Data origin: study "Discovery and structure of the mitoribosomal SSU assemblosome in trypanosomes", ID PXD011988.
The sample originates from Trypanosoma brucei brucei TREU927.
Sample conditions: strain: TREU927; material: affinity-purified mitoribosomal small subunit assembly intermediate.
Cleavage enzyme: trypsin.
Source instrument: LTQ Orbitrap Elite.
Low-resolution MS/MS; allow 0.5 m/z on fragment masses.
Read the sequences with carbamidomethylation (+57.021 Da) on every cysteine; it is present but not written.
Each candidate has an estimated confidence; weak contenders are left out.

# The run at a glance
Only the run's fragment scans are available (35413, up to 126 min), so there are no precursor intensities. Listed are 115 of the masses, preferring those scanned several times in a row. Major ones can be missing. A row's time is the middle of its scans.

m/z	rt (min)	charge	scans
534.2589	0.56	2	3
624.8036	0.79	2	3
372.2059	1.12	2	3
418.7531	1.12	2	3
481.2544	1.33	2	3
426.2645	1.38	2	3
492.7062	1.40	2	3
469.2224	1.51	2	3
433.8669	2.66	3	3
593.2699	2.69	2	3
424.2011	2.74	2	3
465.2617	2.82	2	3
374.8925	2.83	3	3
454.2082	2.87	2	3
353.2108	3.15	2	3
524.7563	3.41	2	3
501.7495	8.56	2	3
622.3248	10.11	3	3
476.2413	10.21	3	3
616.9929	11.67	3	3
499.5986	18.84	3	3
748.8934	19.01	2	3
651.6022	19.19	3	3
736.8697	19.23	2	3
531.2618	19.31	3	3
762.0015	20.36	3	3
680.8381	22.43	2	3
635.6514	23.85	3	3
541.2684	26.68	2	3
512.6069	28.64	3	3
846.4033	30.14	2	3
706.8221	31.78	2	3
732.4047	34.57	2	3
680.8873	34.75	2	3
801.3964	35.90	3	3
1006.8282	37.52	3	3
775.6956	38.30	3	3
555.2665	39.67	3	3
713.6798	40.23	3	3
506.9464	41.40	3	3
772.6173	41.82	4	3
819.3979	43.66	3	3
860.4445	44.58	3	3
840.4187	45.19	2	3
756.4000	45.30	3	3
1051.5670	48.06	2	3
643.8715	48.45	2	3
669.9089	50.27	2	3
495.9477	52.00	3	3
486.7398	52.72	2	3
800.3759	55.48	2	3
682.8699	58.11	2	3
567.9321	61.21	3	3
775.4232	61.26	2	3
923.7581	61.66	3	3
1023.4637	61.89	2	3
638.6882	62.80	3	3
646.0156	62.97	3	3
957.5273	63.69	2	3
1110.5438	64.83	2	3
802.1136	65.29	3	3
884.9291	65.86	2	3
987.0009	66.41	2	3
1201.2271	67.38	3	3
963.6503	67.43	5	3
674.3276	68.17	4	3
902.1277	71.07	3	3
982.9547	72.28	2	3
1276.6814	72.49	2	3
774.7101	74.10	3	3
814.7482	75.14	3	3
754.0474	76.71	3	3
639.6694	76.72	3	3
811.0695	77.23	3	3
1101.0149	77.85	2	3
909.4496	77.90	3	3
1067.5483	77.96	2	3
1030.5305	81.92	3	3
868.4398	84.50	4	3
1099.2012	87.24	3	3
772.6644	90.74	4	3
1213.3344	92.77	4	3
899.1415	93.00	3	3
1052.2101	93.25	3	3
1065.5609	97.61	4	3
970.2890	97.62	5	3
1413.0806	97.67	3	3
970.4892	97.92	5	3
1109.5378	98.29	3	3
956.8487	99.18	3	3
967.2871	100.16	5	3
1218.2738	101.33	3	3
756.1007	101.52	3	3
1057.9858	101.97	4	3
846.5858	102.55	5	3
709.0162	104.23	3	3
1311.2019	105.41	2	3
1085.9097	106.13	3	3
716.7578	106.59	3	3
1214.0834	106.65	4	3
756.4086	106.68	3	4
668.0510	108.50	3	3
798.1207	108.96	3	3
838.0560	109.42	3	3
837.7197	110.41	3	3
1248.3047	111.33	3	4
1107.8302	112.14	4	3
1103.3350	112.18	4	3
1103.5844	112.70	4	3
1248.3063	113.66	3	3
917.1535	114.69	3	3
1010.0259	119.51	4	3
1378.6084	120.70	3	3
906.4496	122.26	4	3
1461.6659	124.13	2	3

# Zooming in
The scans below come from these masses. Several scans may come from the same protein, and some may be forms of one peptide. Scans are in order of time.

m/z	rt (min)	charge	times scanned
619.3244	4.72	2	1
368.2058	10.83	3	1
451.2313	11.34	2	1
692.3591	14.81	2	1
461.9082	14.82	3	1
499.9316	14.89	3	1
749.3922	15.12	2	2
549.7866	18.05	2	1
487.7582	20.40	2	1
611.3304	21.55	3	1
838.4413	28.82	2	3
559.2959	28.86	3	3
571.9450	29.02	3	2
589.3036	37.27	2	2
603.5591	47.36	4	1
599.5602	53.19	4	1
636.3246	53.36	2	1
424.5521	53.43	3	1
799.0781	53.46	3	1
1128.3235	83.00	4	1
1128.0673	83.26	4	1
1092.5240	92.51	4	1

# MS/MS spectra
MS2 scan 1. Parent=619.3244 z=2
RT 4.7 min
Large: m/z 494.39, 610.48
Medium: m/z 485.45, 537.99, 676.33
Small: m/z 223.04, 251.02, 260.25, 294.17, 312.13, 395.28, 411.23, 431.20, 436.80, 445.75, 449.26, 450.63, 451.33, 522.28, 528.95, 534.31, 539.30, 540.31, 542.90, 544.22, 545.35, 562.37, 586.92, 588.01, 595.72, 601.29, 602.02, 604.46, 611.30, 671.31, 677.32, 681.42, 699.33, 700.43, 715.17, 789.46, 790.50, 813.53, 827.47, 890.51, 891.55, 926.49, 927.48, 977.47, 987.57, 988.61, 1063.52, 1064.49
Putative IDs:
1. YSPTIHQVHR (confidence 0.99)
Source protein: Tetratricopeptide repeat (Tb06.4F7.470, Q585Z1)
Peak annotations: 312.13 [y2]; 411.23 [y3]; 539.30 [y4]; 676.33 [y5]; 789.46 [y6]; 395.28 [y6^2]; 890.51 [y7]; 445.75 [y7^2]; 987.57 [y8]; 494.39 [y8^2]; 537.99 [y9^2]; 699.33 [b6]; 926.49 [b8]; 1063.52 [b9]; 294.17 [y2-18]; 485.45 [y8-18^2]; 431.20 [b4-18]; 544.22 [b5-18]; 610.48 [p-18^2]; 540.31 [y4 iso1]; 545.35 [b5-18 iso1]; 677.32 [y5 iso1]; 700.43 [b6 iso1]; 790.50 [y6 iso1]; 891.55 [y7 iso1]; 927.48 [b8 iso1]; 988.61 [y8 iso1]; 1064.49 [b9 iso1]

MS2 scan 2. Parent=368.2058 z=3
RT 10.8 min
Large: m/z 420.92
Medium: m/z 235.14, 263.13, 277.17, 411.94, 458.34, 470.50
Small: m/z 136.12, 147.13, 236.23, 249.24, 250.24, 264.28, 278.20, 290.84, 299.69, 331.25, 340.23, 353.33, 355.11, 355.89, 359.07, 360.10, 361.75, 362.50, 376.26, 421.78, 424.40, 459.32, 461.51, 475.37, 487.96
Putative IDs:
1. YVLEWHKK (confidence 0.99)
Source protein: Uncharacterized protein (Tb09.160.3800, Q38F25)
Peak annotations: 299.69 [y4^2]; 420.92 [y6^2]; 470.50 [y7^2]; 263.13 [b2]; 376.26 [b3]; 235.14 [a2]

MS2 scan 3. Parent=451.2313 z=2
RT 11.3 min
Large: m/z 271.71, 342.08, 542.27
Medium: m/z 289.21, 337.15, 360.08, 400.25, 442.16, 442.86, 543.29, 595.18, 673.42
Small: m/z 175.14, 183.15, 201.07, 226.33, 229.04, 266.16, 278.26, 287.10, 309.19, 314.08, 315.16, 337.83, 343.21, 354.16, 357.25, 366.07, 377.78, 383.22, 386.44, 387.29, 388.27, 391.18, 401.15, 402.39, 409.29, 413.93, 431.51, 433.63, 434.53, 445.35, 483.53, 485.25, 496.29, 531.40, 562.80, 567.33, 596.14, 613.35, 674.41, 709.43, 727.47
Putative IDs:
1. EVMPGVNR (confidence 0.99)
Source protein: Tetratricopeptide repeat (Tb06.4F7.470, Q585Z1)
Peak annotations: 175.14 [y1]; 289.21 [y2]; 445.35 [y4]; 542.27 [y5]; 271.71 [y5^2]; 673.42 [y6]; 337.15 [y6^2]; 229.04 [b2]; 360.08 [b3]; 342.08 [b3-18]; 595.18 [b6-18]; 201.07 [a2]; 442.16 [p-18^2]; 543.29 [y5 iso1]; 596.14 [b6-18 iso1]; 674.41 [y6 iso1]

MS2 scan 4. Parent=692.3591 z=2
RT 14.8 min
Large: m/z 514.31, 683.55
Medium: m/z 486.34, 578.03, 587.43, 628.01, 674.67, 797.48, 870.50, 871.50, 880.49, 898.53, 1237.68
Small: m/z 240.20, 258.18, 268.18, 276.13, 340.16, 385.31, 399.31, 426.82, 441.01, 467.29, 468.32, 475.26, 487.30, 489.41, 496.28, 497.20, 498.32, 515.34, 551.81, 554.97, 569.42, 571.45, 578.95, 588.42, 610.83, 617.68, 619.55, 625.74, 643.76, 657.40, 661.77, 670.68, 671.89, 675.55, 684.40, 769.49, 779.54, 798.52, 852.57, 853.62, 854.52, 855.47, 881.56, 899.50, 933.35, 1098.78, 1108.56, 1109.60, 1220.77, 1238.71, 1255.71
Putative IDs:
1. ERLDGPETPLEK (confidence 0.99)
Source protein: Uncharacterized protein (Tb09.160.3800, Q38F25)
Peak annotations: 276.13 [y2]; 486.34 [y4]; 587.43 [y5]; 870.50 [y8]; 628.01 [y11^2]; 399.31 [b3]; 514.31 [b4]; 571.45 [b5]; 797.48 [b7]; 898.53 [b8]; 1108.56 [b10]; 1237.68 [b11]; 468.32 [y4-18]; 569.42 [y5-18]; 852.57 [y8-18]; 268.18 [b2-18]; 496.28 [b4-18]; 779.54 [b7-18]; 880.49 [b8-18]; 769.49 [a7]; 683.55 [p-18^2]; 487.30 [y4 iso1]; 515.34 [b4 iso1]; 588.42 [y5 iso1]; 798.52 [b7 iso1]; 871.50 [y8 iso1]; 899.50 [b8 iso1]; 1109.60 [b10 iso1]; 1238.71 [b11 iso1]

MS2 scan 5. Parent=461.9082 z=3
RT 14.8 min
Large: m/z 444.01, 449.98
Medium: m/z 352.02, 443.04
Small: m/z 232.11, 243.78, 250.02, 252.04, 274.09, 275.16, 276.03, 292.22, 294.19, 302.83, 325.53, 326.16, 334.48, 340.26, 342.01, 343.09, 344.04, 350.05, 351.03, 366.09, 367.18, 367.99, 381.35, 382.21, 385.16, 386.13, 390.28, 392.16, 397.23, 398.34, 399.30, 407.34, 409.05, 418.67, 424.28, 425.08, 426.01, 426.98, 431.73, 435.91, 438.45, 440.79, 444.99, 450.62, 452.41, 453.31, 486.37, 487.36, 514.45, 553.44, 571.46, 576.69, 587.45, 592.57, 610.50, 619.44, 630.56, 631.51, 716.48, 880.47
Same neutral mass as scan 4, in a different charge state and at about the same time. The peaks in common include scan 4's b5, y4 and y5.
Putative IDs:
1. ERLDGPETPLEK (confidence 0.99)
Source protein: Uncharacterized protein (Tb09.160.3800, Q38F25)
Peak annotations: 486.37 [y4]; 243.78 [y4^2]; 587.45 [y5]; 407.34 [y7^2]; 571.46 [b5]; 449.98 [b8^2]; 381.35 [b3-18]; 382.21 [b3-18 iso1]; 487.36 [y4 iso1]

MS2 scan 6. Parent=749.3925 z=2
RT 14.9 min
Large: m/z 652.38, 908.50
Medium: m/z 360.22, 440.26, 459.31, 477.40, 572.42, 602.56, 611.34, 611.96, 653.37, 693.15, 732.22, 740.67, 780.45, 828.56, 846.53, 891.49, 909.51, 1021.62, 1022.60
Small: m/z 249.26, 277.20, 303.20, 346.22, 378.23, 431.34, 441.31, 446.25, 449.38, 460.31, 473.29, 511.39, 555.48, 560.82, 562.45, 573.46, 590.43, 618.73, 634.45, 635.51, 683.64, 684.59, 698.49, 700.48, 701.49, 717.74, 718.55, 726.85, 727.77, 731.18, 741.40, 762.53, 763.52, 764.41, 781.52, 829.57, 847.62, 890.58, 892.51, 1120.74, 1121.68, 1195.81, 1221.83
Putative IDs:
1. IYTVIQQPDHQR (confidence 0.99)
Source protein: Uncharacterized protein (Tb09.160.3800, Q38F25)
Peak annotations: 303.20 [y2]; 440.26 [y3]; 652.38 [y5]; 780.45 [y6]; 908.50 [y7]; 1021.62 [y8]; 511.39 [y8^2]; 1120.74 [y9]; 560.82 [y9^2]; 1221.83 [y10]; 611.34 [y10^2]; 693.15 [y11^2]; 277.20 [b2]; 378.23 [b3]; 477.40 [b4]; 590.43 [b5]; 718.55 [b6]; 846.53 [b7]; 1195.81 [b10]; 634.45 [y5-18]; 762.53 [y6-18]; 890.58 [y7-18]; 891.49 [y7-17]; 602.56 [y10-18^2]; 360.22 [b3-18]; 459.31 [b4-18]; 572.42 [b5-18]; 700.48 [b6-18]; 828.56 [b7-18]; 249.26 [a2]; 449.38 [a4]; 562.45 [a5]; 740.67 [p-18^2]; 441.31 [y3 iso1]; 573.46 [b5-18 iso1]; 653.37 [y5 iso1]; 781.52 [y6 iso1]; 847.62 [b7 iso1]; 892.51 [y7-17 iso1]; 909.51 [y7 iso1]; 1022.60 [y8 iso1]

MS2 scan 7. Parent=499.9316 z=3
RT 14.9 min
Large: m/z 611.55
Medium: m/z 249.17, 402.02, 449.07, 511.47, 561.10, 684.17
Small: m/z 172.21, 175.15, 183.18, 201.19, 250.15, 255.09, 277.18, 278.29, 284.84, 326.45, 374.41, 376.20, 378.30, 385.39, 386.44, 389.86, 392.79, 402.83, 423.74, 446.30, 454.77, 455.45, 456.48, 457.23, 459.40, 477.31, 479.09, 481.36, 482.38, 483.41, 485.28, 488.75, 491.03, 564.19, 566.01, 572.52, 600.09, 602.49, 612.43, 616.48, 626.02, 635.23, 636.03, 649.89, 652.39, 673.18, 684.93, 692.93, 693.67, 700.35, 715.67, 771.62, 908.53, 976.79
The same neutral mass as scan 6, in a different charge state and at about the same time. Shared peaks include that scan's b2, b3, y5, y8^2, y9^2, y10^2 and y11^2.
Putative IDs:
1. IYTVIQQPDHQR (confidence 0.99)
Source protein: Uncharacterized protein (Tb09.160.3800, Q38F25)
Peak annotations: 175.15 [y1]; 652.39 [y5]; 454.77 [y7^2]; 511.47 [y8^2]; 561.10 [y9^2]; 611.55 [y10^2]; 692.93 [y11^2]; 277.18 [b2]; 378.30 [b3]; 635.23 [y5-17]; 602.49 [y10-18^2]; 402.02 [y10-18^3]; 456.48 [y11-18^3]; 459.40 [b4-18]; 249.17 [a2]; 636.03 [y5-17 iso1]

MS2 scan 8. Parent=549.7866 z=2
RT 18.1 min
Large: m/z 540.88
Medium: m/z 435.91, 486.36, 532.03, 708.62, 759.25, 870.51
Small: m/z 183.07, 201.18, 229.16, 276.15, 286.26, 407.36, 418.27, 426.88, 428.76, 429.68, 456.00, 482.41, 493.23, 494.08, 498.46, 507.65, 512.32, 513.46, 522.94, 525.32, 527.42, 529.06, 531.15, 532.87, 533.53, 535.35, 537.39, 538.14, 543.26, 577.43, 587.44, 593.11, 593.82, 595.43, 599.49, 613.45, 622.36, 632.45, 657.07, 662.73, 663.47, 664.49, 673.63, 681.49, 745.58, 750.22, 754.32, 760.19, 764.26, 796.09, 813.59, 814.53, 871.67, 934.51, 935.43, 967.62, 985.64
Compared with scan 5, the neutral mass is about 285.14 Da lighter. Shared peaks include that scan's y4 and y5. Shifted by that mass: scan 5's b5 to 286.26 (b3 here).
Putative IDs:
1. LDGPETPLEK (confidence 0.99)
Source protein: Uncharacterized protein (Tb09.160.3800, Q38F25)
Peak annotations: 276.15 [y2]; 486.36 [y4]; 587.44 [y5]; 813.59 [y7]; 870.51 [y8]; 435.91 [y8^2]; 985.64 [y9]; 229.16 [b2]; 286.26 [b3]; 512.32 [b5]; 613.45 [b6]; 967.62 [y9-18]; 595.43 [b6-18]; 934.51 [b9-18]; 201.18 [a2]; 540.88 [p-18^2]; 814.53 [y7 iso1]; 871.67 [y8 iso1]; 935.43 [b9-18 iso1]

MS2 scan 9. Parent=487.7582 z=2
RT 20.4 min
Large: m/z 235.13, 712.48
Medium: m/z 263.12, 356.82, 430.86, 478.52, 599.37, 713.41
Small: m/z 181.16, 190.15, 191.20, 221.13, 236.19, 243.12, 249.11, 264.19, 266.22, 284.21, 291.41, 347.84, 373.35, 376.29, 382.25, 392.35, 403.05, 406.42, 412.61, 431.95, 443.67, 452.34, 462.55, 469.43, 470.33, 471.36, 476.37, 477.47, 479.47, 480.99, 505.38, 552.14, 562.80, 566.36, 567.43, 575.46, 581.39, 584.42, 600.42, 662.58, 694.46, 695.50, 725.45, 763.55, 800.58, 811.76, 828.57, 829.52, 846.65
Compared with scan 2, this peptide measures about 128.09 Da lighter. Recurring here: scan 2's b2 and b3. Shifted by that mass, divided by the ion's charge: scan 2's y6^2 to 356.82 (y5^2 here), y7^2 to 406.42 (y6^2 here).
Putative IDs:
1. YVLEWHK (confidence 0.99)
Source protein: Uncharacterized protein (Tb09.160.3800, Q38F25)
Peak annotations: 470.33 [y3]; 599.37 [y4]; 712.48 [y5]; 356.82 [y5^2]; 406.42 [y6^2]; 263.12 [b2]; 376.29 [b3]; 828.57 [b6]; 266.22 [y2-18]; 452.34 [y3-18]; 694.46 [y5-18]; 235.13 [a2]; 471.36 [y3 iso1]; 600.42 [y4 iso1]; 713.41 [y5 iso1]; 829.52 [b6 iso1]

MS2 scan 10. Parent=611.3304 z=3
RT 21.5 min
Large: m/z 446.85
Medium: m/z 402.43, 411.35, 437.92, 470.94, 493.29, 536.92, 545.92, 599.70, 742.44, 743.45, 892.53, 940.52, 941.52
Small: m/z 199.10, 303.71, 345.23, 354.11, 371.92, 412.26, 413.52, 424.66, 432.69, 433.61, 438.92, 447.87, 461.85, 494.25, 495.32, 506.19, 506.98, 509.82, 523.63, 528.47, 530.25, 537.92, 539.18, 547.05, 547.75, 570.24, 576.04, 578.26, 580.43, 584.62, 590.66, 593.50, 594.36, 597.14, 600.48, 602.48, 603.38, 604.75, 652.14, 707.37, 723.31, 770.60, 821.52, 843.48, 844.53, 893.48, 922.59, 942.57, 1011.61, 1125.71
Putative IDs:
1. RAQHLTNAPTPDELLR (confidence 0.99)
Source protein: Tetratricopeptide repeat (Tb06.4F7.470, Q585Z1)
Peak annotations: 742.44 [y6]; 371.92 [y6^2]; 843.48 [y7]; 940.52 [y8]; 470.94 [y8^2]; 1011.61 [y9]; 1125.71 [y10]; 493.29 [b4]; 821.52 [b7]; 411.35 [b7^2]; 892.53 [b8]; 446.85 [b8^2]; 495.32 [b9^2]; 545.92 [b10^2]; 594.36 [b11^2]; 402.43 [b7-18^2]; 437.92 [b8-18^2]; 536.92 [b10-18^2]; 578.26 [a5]; 494.25 [b4 iso1]; 743.45 [y6 iso1]; 893.48 [b8 iso1]; 941.52 [y8 iso1]

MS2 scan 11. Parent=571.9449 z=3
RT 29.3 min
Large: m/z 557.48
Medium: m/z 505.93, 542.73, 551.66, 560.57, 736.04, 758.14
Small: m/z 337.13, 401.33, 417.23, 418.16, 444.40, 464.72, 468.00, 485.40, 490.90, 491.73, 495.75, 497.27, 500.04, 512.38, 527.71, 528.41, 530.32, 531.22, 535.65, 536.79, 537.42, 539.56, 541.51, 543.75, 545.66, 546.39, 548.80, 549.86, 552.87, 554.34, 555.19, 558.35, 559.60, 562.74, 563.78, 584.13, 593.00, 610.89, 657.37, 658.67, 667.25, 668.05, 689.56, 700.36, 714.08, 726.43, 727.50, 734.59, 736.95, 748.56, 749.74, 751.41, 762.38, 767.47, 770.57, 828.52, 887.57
Putative IDs:
1. AQHLTNAPTPDELLR + a calcium ion in place of two protons (+37.947 Da) (site open) (confidence 0.90)
Source protein: Tetratricopeptide repeat (Tb06.4F7.470, Q585Z1)
Peak annotations: 530.32 [y4]; 689.56 [y12^2]; 758.14 [y13^2]; 505.93 [y13^3]; 417.23 [b8^2]; 657.37 [b12^2]

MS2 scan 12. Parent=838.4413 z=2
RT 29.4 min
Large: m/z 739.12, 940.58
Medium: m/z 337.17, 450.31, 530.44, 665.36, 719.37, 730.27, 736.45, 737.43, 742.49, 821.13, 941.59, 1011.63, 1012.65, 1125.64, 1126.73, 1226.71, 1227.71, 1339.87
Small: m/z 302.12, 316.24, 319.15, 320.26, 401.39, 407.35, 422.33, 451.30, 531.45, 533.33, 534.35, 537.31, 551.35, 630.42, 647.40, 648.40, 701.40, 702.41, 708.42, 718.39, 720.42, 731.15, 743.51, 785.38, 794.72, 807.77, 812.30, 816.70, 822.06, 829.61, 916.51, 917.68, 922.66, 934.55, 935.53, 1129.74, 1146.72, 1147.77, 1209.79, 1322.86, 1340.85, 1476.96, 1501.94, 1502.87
Against scan 10, this peptide measures about 156.10 Da lighter. Recurring here: that scan's y6, y8, y9 and y10. Moved by the same mass: that scan's b4 to 337.17 (b3 here), b7 to 665.36 (b6 here), b8 to 736.45 (b7 here).
Putative IDs:
1. AQHLTNAPTPDELLR (confidence 0.99)
Source protein: Tetratricopeptide repeat (Tb06.4F7.470, Q585Z1)
Peak annotations: 401.39 [y3]; 530.44 [y4]; 742.49 [y6]; 940.58 [y8]; 1011.63 [y9]; 1125.64 [y10]; 1226.71 [y11]; 1339.87 [y12]; 739.12 [y13^2]; 337.17 [b3]; 450.31 [b4]; 551.35 [b5]; 665.36 [b6]; 736.45 [b7]; 934.55 [b9]; 1146.72 [b11]; 1501.94 [b14]; 922.66 [y8-18]; 1209.79 [y11-17]; 1322.86 [y12-17]; 319.15 [b3-18]; 533.33 [b5-18]; 647.40 [b6-18]; 718.39 [b7-18]; 719.37 [b7-17]; 916.51 [b9-18]; 708.42 [a7]; 829.61 [p-18^2]; 451.30 [b4 iso1]; 531.45 [y4 iso1]; 720.42 [b7-17 iso1]; 737.43 [b7 iso1]; 743.51 [y6 iso1]; 917.68 [b9-18 iso1]; 935.53 [b9 iso1]; 941.59 [y8 iso1]; 1012.65 [y9 iso1]; 1126.73 [y10 iso1]; 1147.77 [b11 iso1]; 1227.71 [y11 iso1]; 1340.85 [y12 iso1]; 1502.87 [b14 iso1]

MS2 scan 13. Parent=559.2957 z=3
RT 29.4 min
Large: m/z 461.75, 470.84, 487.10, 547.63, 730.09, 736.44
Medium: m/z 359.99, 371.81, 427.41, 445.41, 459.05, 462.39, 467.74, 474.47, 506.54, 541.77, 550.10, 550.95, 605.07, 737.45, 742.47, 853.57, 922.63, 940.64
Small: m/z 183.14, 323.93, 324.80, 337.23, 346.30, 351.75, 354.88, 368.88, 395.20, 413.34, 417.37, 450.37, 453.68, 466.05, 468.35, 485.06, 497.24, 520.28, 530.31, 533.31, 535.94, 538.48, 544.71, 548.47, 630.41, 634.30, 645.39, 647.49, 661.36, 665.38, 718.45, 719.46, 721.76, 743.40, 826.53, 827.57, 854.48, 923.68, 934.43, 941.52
The same neutral mass as scan 12, at another charge and at about the same time. Recurring here: that scan's b3, b4, b6, b7, b9, y4, y6 and y8.
Putative IDs:
1. AQHLTNAPTPDELLR (confidence 0.99)
Source protein: Tetratricopeptide repeat (Tb06.4F7.470, Q585Z1)
Peak annotations: 530.31 [y4]; 645.39 [y5]; 742.47 [y6]; 371.81 [y6^2]; 940.64 [y8]; 470.84 [y8^2]; 506.54 [y9^2]; 337.23 [b3]; 450.37 [b4]; 665.38 [b6]; 736.44 [b7]; 368.88 [b7^2]; 417.37 [b8^2]; 934.43 [b9]; 467.74 [b9^2]; 413.34 [y7-18^2]; 605.07 [y11-18^2]; 730.09 [y13-18^2]; 183.14 [b2-17]; 533.31 [b5-18]; 718.45 [b7-18]; 359.99 [b7-18^2]; 459.05 [b9-18^2]; 737.45 [b7 iso1]; 743.40 [y6 iso1]; 941.52 [y8 iso1]

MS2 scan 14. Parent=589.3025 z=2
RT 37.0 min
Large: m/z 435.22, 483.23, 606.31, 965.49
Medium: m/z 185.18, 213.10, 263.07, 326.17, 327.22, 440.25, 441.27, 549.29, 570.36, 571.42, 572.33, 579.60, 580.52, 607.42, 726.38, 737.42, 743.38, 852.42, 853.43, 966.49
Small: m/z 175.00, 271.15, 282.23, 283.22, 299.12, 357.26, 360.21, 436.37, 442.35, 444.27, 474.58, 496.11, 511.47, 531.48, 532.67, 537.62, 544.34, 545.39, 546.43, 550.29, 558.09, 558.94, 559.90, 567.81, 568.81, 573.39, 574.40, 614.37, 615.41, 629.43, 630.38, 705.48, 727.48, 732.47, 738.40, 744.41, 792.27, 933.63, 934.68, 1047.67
Putative IDs:
1. LVLDMGNPYR (confidence 0.99)
Source protein: Tetratricopeptide repeat (Tb06.4F7.470, Q585Z1)
Peak annotations: 175.00 [y1]; 435.22 [y3]; 549.29 [y4]; 606.31 [y5]; 737.42 [y6]; 852.42 [y7]; 965.49 [y8]; 483.23 [y8^2]; 213.10 [b2]; 326.17 [b3]; 441.27 [b4]; 572.33 [b5]; 629.43 [b6]; 743.38 [b7]; 726.38 [b7-17]; 185.18 [a2]; 544.34 [a5]; 580.52 [p-18^2]; 436.37 [y3 iso1]; 442.35 [b4 iso1]; 550.29 [y4 iso1]; 573.39 [b5 iso1]; 607.42 [y5 iso1]; 630.38 [b6 iso1]; 727.48 [b7-17 iso1]; 738.40 [y6 iso1]; 744.41 [b7 iso1]; 853.43 [y7 iso1]; 966.49 [y8 iso1]

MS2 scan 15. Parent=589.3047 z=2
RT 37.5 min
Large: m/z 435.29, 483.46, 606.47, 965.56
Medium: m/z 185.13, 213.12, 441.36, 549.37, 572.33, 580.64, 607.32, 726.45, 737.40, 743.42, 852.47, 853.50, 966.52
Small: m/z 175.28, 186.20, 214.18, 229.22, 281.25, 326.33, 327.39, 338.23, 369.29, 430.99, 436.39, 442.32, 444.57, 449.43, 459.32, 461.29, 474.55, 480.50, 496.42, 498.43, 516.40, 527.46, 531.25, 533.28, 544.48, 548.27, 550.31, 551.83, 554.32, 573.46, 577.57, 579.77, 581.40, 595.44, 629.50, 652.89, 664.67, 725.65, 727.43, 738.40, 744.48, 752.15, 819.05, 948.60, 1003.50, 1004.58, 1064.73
The same precursor as scan 14 and at about the same time. The peaks in common include that scan's b7, y3, y4, y5, y6, y7, y8 and y8^2.
Putative IDs:
1. LVLDMGNPYR (confidence 0.99)
Source protein: Tetratricopeptide repeat (Tb06.4F7.470, Q585Z1)
Peak annotations: 338.23 [y2]; 435.29 [y3]; 549.37 [y4]; 606.47 [y5]; 737.40 [y6]; 852.47 [y7]; 965.56 [y8]; 483.46 [y8^2]; 213.12 [b2]; 326.33 [b3]; 441.36 [b4]; 572.33 [b5]; 629.50 [b6]; 743.42 [b7]; 1003.50 [b9]; 531.25 [y4-18]; 948.60 [y8-17]; 554.32 [b5-18]; 726.45 [b7-17]; 185.13 [a2]; 544.48 [a5]; 580.64 [p-18^2]; 436.39 [y3 iso1]; 442.32 [b4 iso1]; 550.31 [y4 iso1]; 573.46 [b5 iso1]; 607.32 [y5 iso1]; 727.43 [b7-17 iso1]; 738.40 [y6 iso1]; 744.48 [b7 iso1]; 853.50 [y7 iso1]; 966.52 [y8 iso1]; 1004.58 [b9 iso1]

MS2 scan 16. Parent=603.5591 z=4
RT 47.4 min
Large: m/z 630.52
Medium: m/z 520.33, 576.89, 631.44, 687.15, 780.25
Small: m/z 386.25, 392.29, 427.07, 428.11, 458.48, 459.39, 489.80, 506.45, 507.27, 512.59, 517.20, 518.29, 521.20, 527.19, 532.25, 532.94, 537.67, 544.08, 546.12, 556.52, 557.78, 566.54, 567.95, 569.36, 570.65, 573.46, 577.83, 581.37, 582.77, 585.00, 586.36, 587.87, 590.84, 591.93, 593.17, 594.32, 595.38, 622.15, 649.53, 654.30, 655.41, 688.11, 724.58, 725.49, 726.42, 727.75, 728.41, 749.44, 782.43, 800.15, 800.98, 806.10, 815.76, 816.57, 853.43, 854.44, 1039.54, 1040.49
Putative IDs:
1. TEM[+15.9949]LYQAWLGGLDRPYTRPK (confidence 0.90)
Source protein: Uncharacterized protein (Tb09.160.3800, Q38F25)
Peak annotations: 630.52 [y11^2]; 687.15 [y12^2]; 780.25 [y13^2]; 654.30 [b5]; 782.43 [b6]; 853.43 [b7]; 1039.54 [b8]; 576.89 [b9^2]; 520.33 [b8^2 or y13^3]; 854.44 [b7 iso1]; 1040.49 [b8 iso1]

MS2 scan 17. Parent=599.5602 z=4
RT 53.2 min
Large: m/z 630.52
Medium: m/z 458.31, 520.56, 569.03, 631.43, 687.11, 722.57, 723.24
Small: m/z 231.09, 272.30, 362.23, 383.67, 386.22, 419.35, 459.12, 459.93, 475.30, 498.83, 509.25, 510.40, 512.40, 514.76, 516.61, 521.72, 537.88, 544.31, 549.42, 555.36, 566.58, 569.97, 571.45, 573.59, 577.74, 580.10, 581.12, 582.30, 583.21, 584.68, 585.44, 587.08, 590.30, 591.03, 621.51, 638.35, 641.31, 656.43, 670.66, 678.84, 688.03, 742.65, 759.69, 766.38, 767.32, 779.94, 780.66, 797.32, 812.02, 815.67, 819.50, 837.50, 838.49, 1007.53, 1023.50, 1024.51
Relative to scan 16, this peptide measures about 16.00 Da lighter. Shared peaks include scan 16's y11^2, y12^2 and y13^2. Moved by the same mass, divided by the ion's charge: that scan's b5 to 638.35, b6 to 766.38, b7 to 837.50, b8 to 1023.50, b9^2 to 569.03.
Putative IDs:
1. TEMLYQAWLGGLDRPYTRPK (confidence 0.99)
Source protein: Uncharacterized protein (Tb09.160.3800, Q38F25)
Peak annotations: 630.52 [y11^2]; 687.11 [y12^2]; 779.94 [y13^2]; 520.56 [y13^3]; 815.67 [y14^2]; 722.57 [y18^3]; 231.09 [b2]; 362.23 [b3]; 475.30 [b4]; 638.35 [b5]; 766.38 [b6]; 837.50 [b7]; 1023.50 [b8]; 569.03 [b9^2]; 458.31 [y12^3 or b4-17]; 838.49 [b7 iso1]

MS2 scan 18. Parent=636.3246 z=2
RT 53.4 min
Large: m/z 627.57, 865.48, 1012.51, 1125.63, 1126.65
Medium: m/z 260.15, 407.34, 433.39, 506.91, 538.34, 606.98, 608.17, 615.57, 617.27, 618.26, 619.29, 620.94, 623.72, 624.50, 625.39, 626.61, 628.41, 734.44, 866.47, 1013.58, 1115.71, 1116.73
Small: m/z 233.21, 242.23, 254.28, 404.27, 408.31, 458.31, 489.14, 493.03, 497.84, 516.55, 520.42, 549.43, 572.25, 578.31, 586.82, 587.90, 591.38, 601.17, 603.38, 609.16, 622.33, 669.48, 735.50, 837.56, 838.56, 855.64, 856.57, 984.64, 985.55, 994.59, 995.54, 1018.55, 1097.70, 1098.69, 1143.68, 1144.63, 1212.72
Putative IDs:
1. RPYWMMFLK (confidence 0.99)
Source protein: Uncharacterized protein (Tb09.160.3800, Q38F25)
Peak annotations: 260.15 [y2]; 407.34 [y3]; 538.34 [y4]; 669.48 [y5]; 855.64 [y6]; 1018.55 [y7]; 1115.71 [y8]; 254.28 [b2]; 603.38 [b4]; 734.44 [b5]; 865.48 [b6]; 433.39 [b6^2]; 1012.51 [b7]; 506.91 [b7^2]; 1125.63 [b8]; 242.23 [y2-18]; 520.42 [y4-18]; 994.59 [b7-18]; 995.54 [b7-17]; 627.57 [p-18^2]; 408.31 [y3 iso1]; 735.50 [b5 iso1]; 866.47 [b6 iso1]; 1013.58 [b7 iso1]; 1116.73 [y8 iso1]; 1126.65 [b8 iso1]

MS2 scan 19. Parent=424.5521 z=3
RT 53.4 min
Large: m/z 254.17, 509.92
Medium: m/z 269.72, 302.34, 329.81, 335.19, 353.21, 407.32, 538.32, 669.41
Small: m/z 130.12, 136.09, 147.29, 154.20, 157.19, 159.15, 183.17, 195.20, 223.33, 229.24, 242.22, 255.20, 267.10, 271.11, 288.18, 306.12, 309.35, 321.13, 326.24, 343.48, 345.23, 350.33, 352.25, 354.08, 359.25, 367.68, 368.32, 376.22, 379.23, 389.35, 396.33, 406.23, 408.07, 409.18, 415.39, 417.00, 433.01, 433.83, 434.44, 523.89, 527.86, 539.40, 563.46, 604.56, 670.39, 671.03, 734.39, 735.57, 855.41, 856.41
Same neutral mass as scan 18, at another charge and at about the same time. The peaks in common include that scan's b2, b5, y3, y4, y5 and y6.
Putative IDs:
1. RPYWMMFLK (confidence 0.99)
Source protein: Uncharacterized protein (Tb09.160.3800, Q38F25)
Peak annotations: 407.32 [y3]; 538.32 [y4]; 269.72 [y4^2]; 669.41 [y5]; 335.19 [y5^2]; 855.41 [y6]; 509.92 [y7^2]; 254.17 [b2]; 302.34 [b4^2]; 734.39 [b5]; 367.68 [b5^2]; 563.46 [b8^2]; 242.22 [y2-18]; 136.09 [immonium Y]; 539.40 [y4 iso1]; 670.39 [y5 iso1]; 856.41 [y6 iso1]

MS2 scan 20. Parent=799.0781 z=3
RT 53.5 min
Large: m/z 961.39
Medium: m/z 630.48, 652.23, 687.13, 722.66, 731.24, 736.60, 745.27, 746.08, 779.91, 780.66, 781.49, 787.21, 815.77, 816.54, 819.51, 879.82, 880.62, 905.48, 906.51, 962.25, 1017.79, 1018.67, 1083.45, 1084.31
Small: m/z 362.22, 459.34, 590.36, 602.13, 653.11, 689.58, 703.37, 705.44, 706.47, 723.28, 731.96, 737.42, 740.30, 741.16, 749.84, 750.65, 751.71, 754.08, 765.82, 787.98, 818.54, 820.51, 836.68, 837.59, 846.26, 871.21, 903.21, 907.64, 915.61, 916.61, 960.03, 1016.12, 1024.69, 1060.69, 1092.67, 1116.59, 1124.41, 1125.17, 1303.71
The same neutral mass as scan 17, at another charge and at about the same time. Recurring here: that scan's b3, y11^2, y12^2, y13^2, y14^2 and y18^3.
Putative IDs:
1. TEMLYQAWLGGLDRPYTRPK (confidence 0.99)
Source protein: Uncharacterized protein (Tb09.160.3800, Q38F25)
Peak annotations: 459.34 [y7^2]; 602.13 [y10^2]; 630.48 [y11^2]; 687.13 [y12^2]; 779.91 [y13^2]; 815.77 [y14^2]; 879.82 [y15^2]; 961.39 [y16^2]; 1017.79 [y17^2]; 1083.45 [y18^2]; 722.66 [y18^3]; 362.22 [b3]; 1125.17 [b19^2]; 819.51 [b7-18]; 820.51 [b7-18 iso1]

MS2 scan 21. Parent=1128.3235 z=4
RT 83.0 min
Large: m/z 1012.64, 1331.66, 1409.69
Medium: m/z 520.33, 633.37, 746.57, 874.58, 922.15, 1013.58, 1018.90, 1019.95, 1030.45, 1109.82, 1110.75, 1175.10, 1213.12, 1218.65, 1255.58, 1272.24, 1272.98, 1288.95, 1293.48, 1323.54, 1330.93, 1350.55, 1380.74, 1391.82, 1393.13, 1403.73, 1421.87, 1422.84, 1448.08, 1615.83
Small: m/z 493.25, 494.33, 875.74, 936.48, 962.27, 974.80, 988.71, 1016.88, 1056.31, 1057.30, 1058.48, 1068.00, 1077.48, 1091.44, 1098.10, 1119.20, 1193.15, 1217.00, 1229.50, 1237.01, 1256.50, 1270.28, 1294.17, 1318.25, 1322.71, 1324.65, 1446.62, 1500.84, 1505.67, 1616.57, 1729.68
Putative IDs:
1. FHSFQGTERPTPDDLHTALDLVERPLDLSYALQLLGQCR selected as M+1 (confidence 0.80)
Source protein: Uncharacterized protein (Tb09.160.3800, Q38F25), if the peptide is right
Peak annotations: 520.33 [y4]; 633.37 [y5]; 746.57 [y6]; 874.58 [y7]; 494.33 [y8^2]; 1421.87 [y12]; 1016.88 [y17^2]; 1237.01 [y21^2]; 1272.24 [y22^2]; 1322.71 [y23^2]; 1448.08 [y25^2]; 1505.67 [y26^2]; 1500.84 [b13]; 1615.83 [b14]; 1030.45 [b27^3]; 1175.10 [b31^3]; 1255.58 [b33^3]; 1293.48 [b34^3]; 922.15 [b24^3 or y24-18^3]; 875.74 [y7 iso1]; 1422.84 [y12 iso1]

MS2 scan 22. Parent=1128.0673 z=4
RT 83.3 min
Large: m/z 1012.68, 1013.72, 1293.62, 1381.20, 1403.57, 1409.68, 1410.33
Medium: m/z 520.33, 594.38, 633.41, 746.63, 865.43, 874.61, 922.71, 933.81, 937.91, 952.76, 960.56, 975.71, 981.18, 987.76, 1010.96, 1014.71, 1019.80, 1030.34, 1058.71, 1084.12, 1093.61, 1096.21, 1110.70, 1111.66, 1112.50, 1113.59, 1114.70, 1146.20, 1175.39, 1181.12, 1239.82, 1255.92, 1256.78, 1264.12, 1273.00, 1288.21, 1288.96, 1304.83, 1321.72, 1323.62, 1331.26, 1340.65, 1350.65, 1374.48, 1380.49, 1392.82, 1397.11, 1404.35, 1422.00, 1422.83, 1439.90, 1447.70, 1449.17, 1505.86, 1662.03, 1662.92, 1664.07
Putative IDs:
1. FHSFQGTERPTPDDLHTALDLVERPLDLSYALQLLGQCR (confidence 0.90)
Source protein: Uncharacterized protein (Tb09.160.3800, Q38F25)
Peak annotations: 520.33 [y4]; 633.41 [y5]; 746.63 [y6]; 874.61 [y7]; 987.76 [y8]; 1058.71 [y9]; 1422.00 [y12]; 1662.03 [y29^2]; 1380.49 [y36^3]; 594.38 [b10^2]; 933.81 [b16^2]; 1019.80 [b18^2]; 1239.82 [b22^2]; 1392.82 [b37^3]; 1181.12 [b21-18^2]; 1422.83 [y12 iso1]

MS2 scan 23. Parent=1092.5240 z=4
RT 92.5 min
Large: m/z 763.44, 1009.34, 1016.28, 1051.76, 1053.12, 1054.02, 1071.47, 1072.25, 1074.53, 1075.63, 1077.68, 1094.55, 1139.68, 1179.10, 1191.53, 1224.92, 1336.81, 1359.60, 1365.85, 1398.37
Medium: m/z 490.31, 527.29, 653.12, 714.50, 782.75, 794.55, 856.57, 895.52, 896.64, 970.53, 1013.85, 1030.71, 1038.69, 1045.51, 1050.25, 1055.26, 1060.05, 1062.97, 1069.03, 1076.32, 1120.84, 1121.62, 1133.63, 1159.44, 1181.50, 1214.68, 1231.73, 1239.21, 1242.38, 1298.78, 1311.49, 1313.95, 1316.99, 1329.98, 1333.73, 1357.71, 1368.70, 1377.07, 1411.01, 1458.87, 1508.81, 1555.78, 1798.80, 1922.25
Putative IDs: unidentified

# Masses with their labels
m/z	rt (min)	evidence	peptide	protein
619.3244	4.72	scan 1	YSPTIHQVHR	Tb06.4F7.470
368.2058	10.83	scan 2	YVLEWHKK	Uncharacterized protein (Q38F25)
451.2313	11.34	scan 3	EVMPGVNR	Tb06.4F7.470
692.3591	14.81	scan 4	ERLDGPETPLEK	Uncharacterized protein (Q38F25)
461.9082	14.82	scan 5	ERLDGPETPLEK	Uncharacterized protein (Q38F25)
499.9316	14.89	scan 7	IYTVIQQPDHQR	Uncharacterized protein (Q38F25)
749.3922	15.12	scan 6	IYTVIQQPDHQR	Uncharacterized protein (Q38F25)
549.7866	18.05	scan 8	LDGPETPLEK	Uncharacterized protein (Q38F25)
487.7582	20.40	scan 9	YVLEWHK	Uncharacterized protein (Q38F25)
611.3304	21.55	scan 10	RAQHLTNAPTPDELLR	Tb06.4F7.470
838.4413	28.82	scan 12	AQHLTNAPTPDELLR	Tb06.4F7.470
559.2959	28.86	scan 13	AQHLTNAPTPDELLR	Tb06.4F7.470
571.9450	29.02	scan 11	AQHLTNAPTPDELLR plus a calcium ion in place of two protons (+37.947 Da), site not determined	Tb06.4F7.470
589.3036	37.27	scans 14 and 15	LVLDMGNPYR	Tb06.4F7.470
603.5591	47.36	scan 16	TEM[+15.9949]LYQAWLGGLDRPYTRPK	Uncharacterized protein (Q38F25)
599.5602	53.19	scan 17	TEMLYQAWLGGLDRPYTRPK	Uncharacterized protein (Q38F25)
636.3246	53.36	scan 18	RPYWMMFLK	Uncharacterized protein (Q38F25)
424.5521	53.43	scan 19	RPYWMMFLK	Uncharacterized protein (Q38F25)
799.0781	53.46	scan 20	TEMLYQAWLGGLDRPYTRPK	Uncharacterized protein (Q38F25)
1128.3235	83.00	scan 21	FHSFQGTERPTPDDLHTALDLVERPLDLSYALQLLGQCR selected as M+1 (uncertain)	Uncharacterized protein (Q38F25), if the peptide is right
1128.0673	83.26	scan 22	FHSFQGTERPTPDDLHTALDLVERPLDLSYALQLLGQCR	Uncharacterized protein (Q38F25)
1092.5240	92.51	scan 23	no label	-

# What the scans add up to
- Scans 1, 3, 10, 11, 12, 13, 14 and 15: 5 peptides of Tetratricopeptide repeat (Tb06.4F7.470, Q585Z1). These scans cover residues 341-366 and 381-398 of its 426 residues.
- Scans 2, 4, 5, 6, 7, 8, 9, 16, 17, 18, 19, 20 and 22: 8 peptides of Uncharacterized protein (Tb09.160.3800, Q38F25). These scans cover residues 16-24, 31-62 and 81-139 of its 274 residues. Scan 21 may belong here too.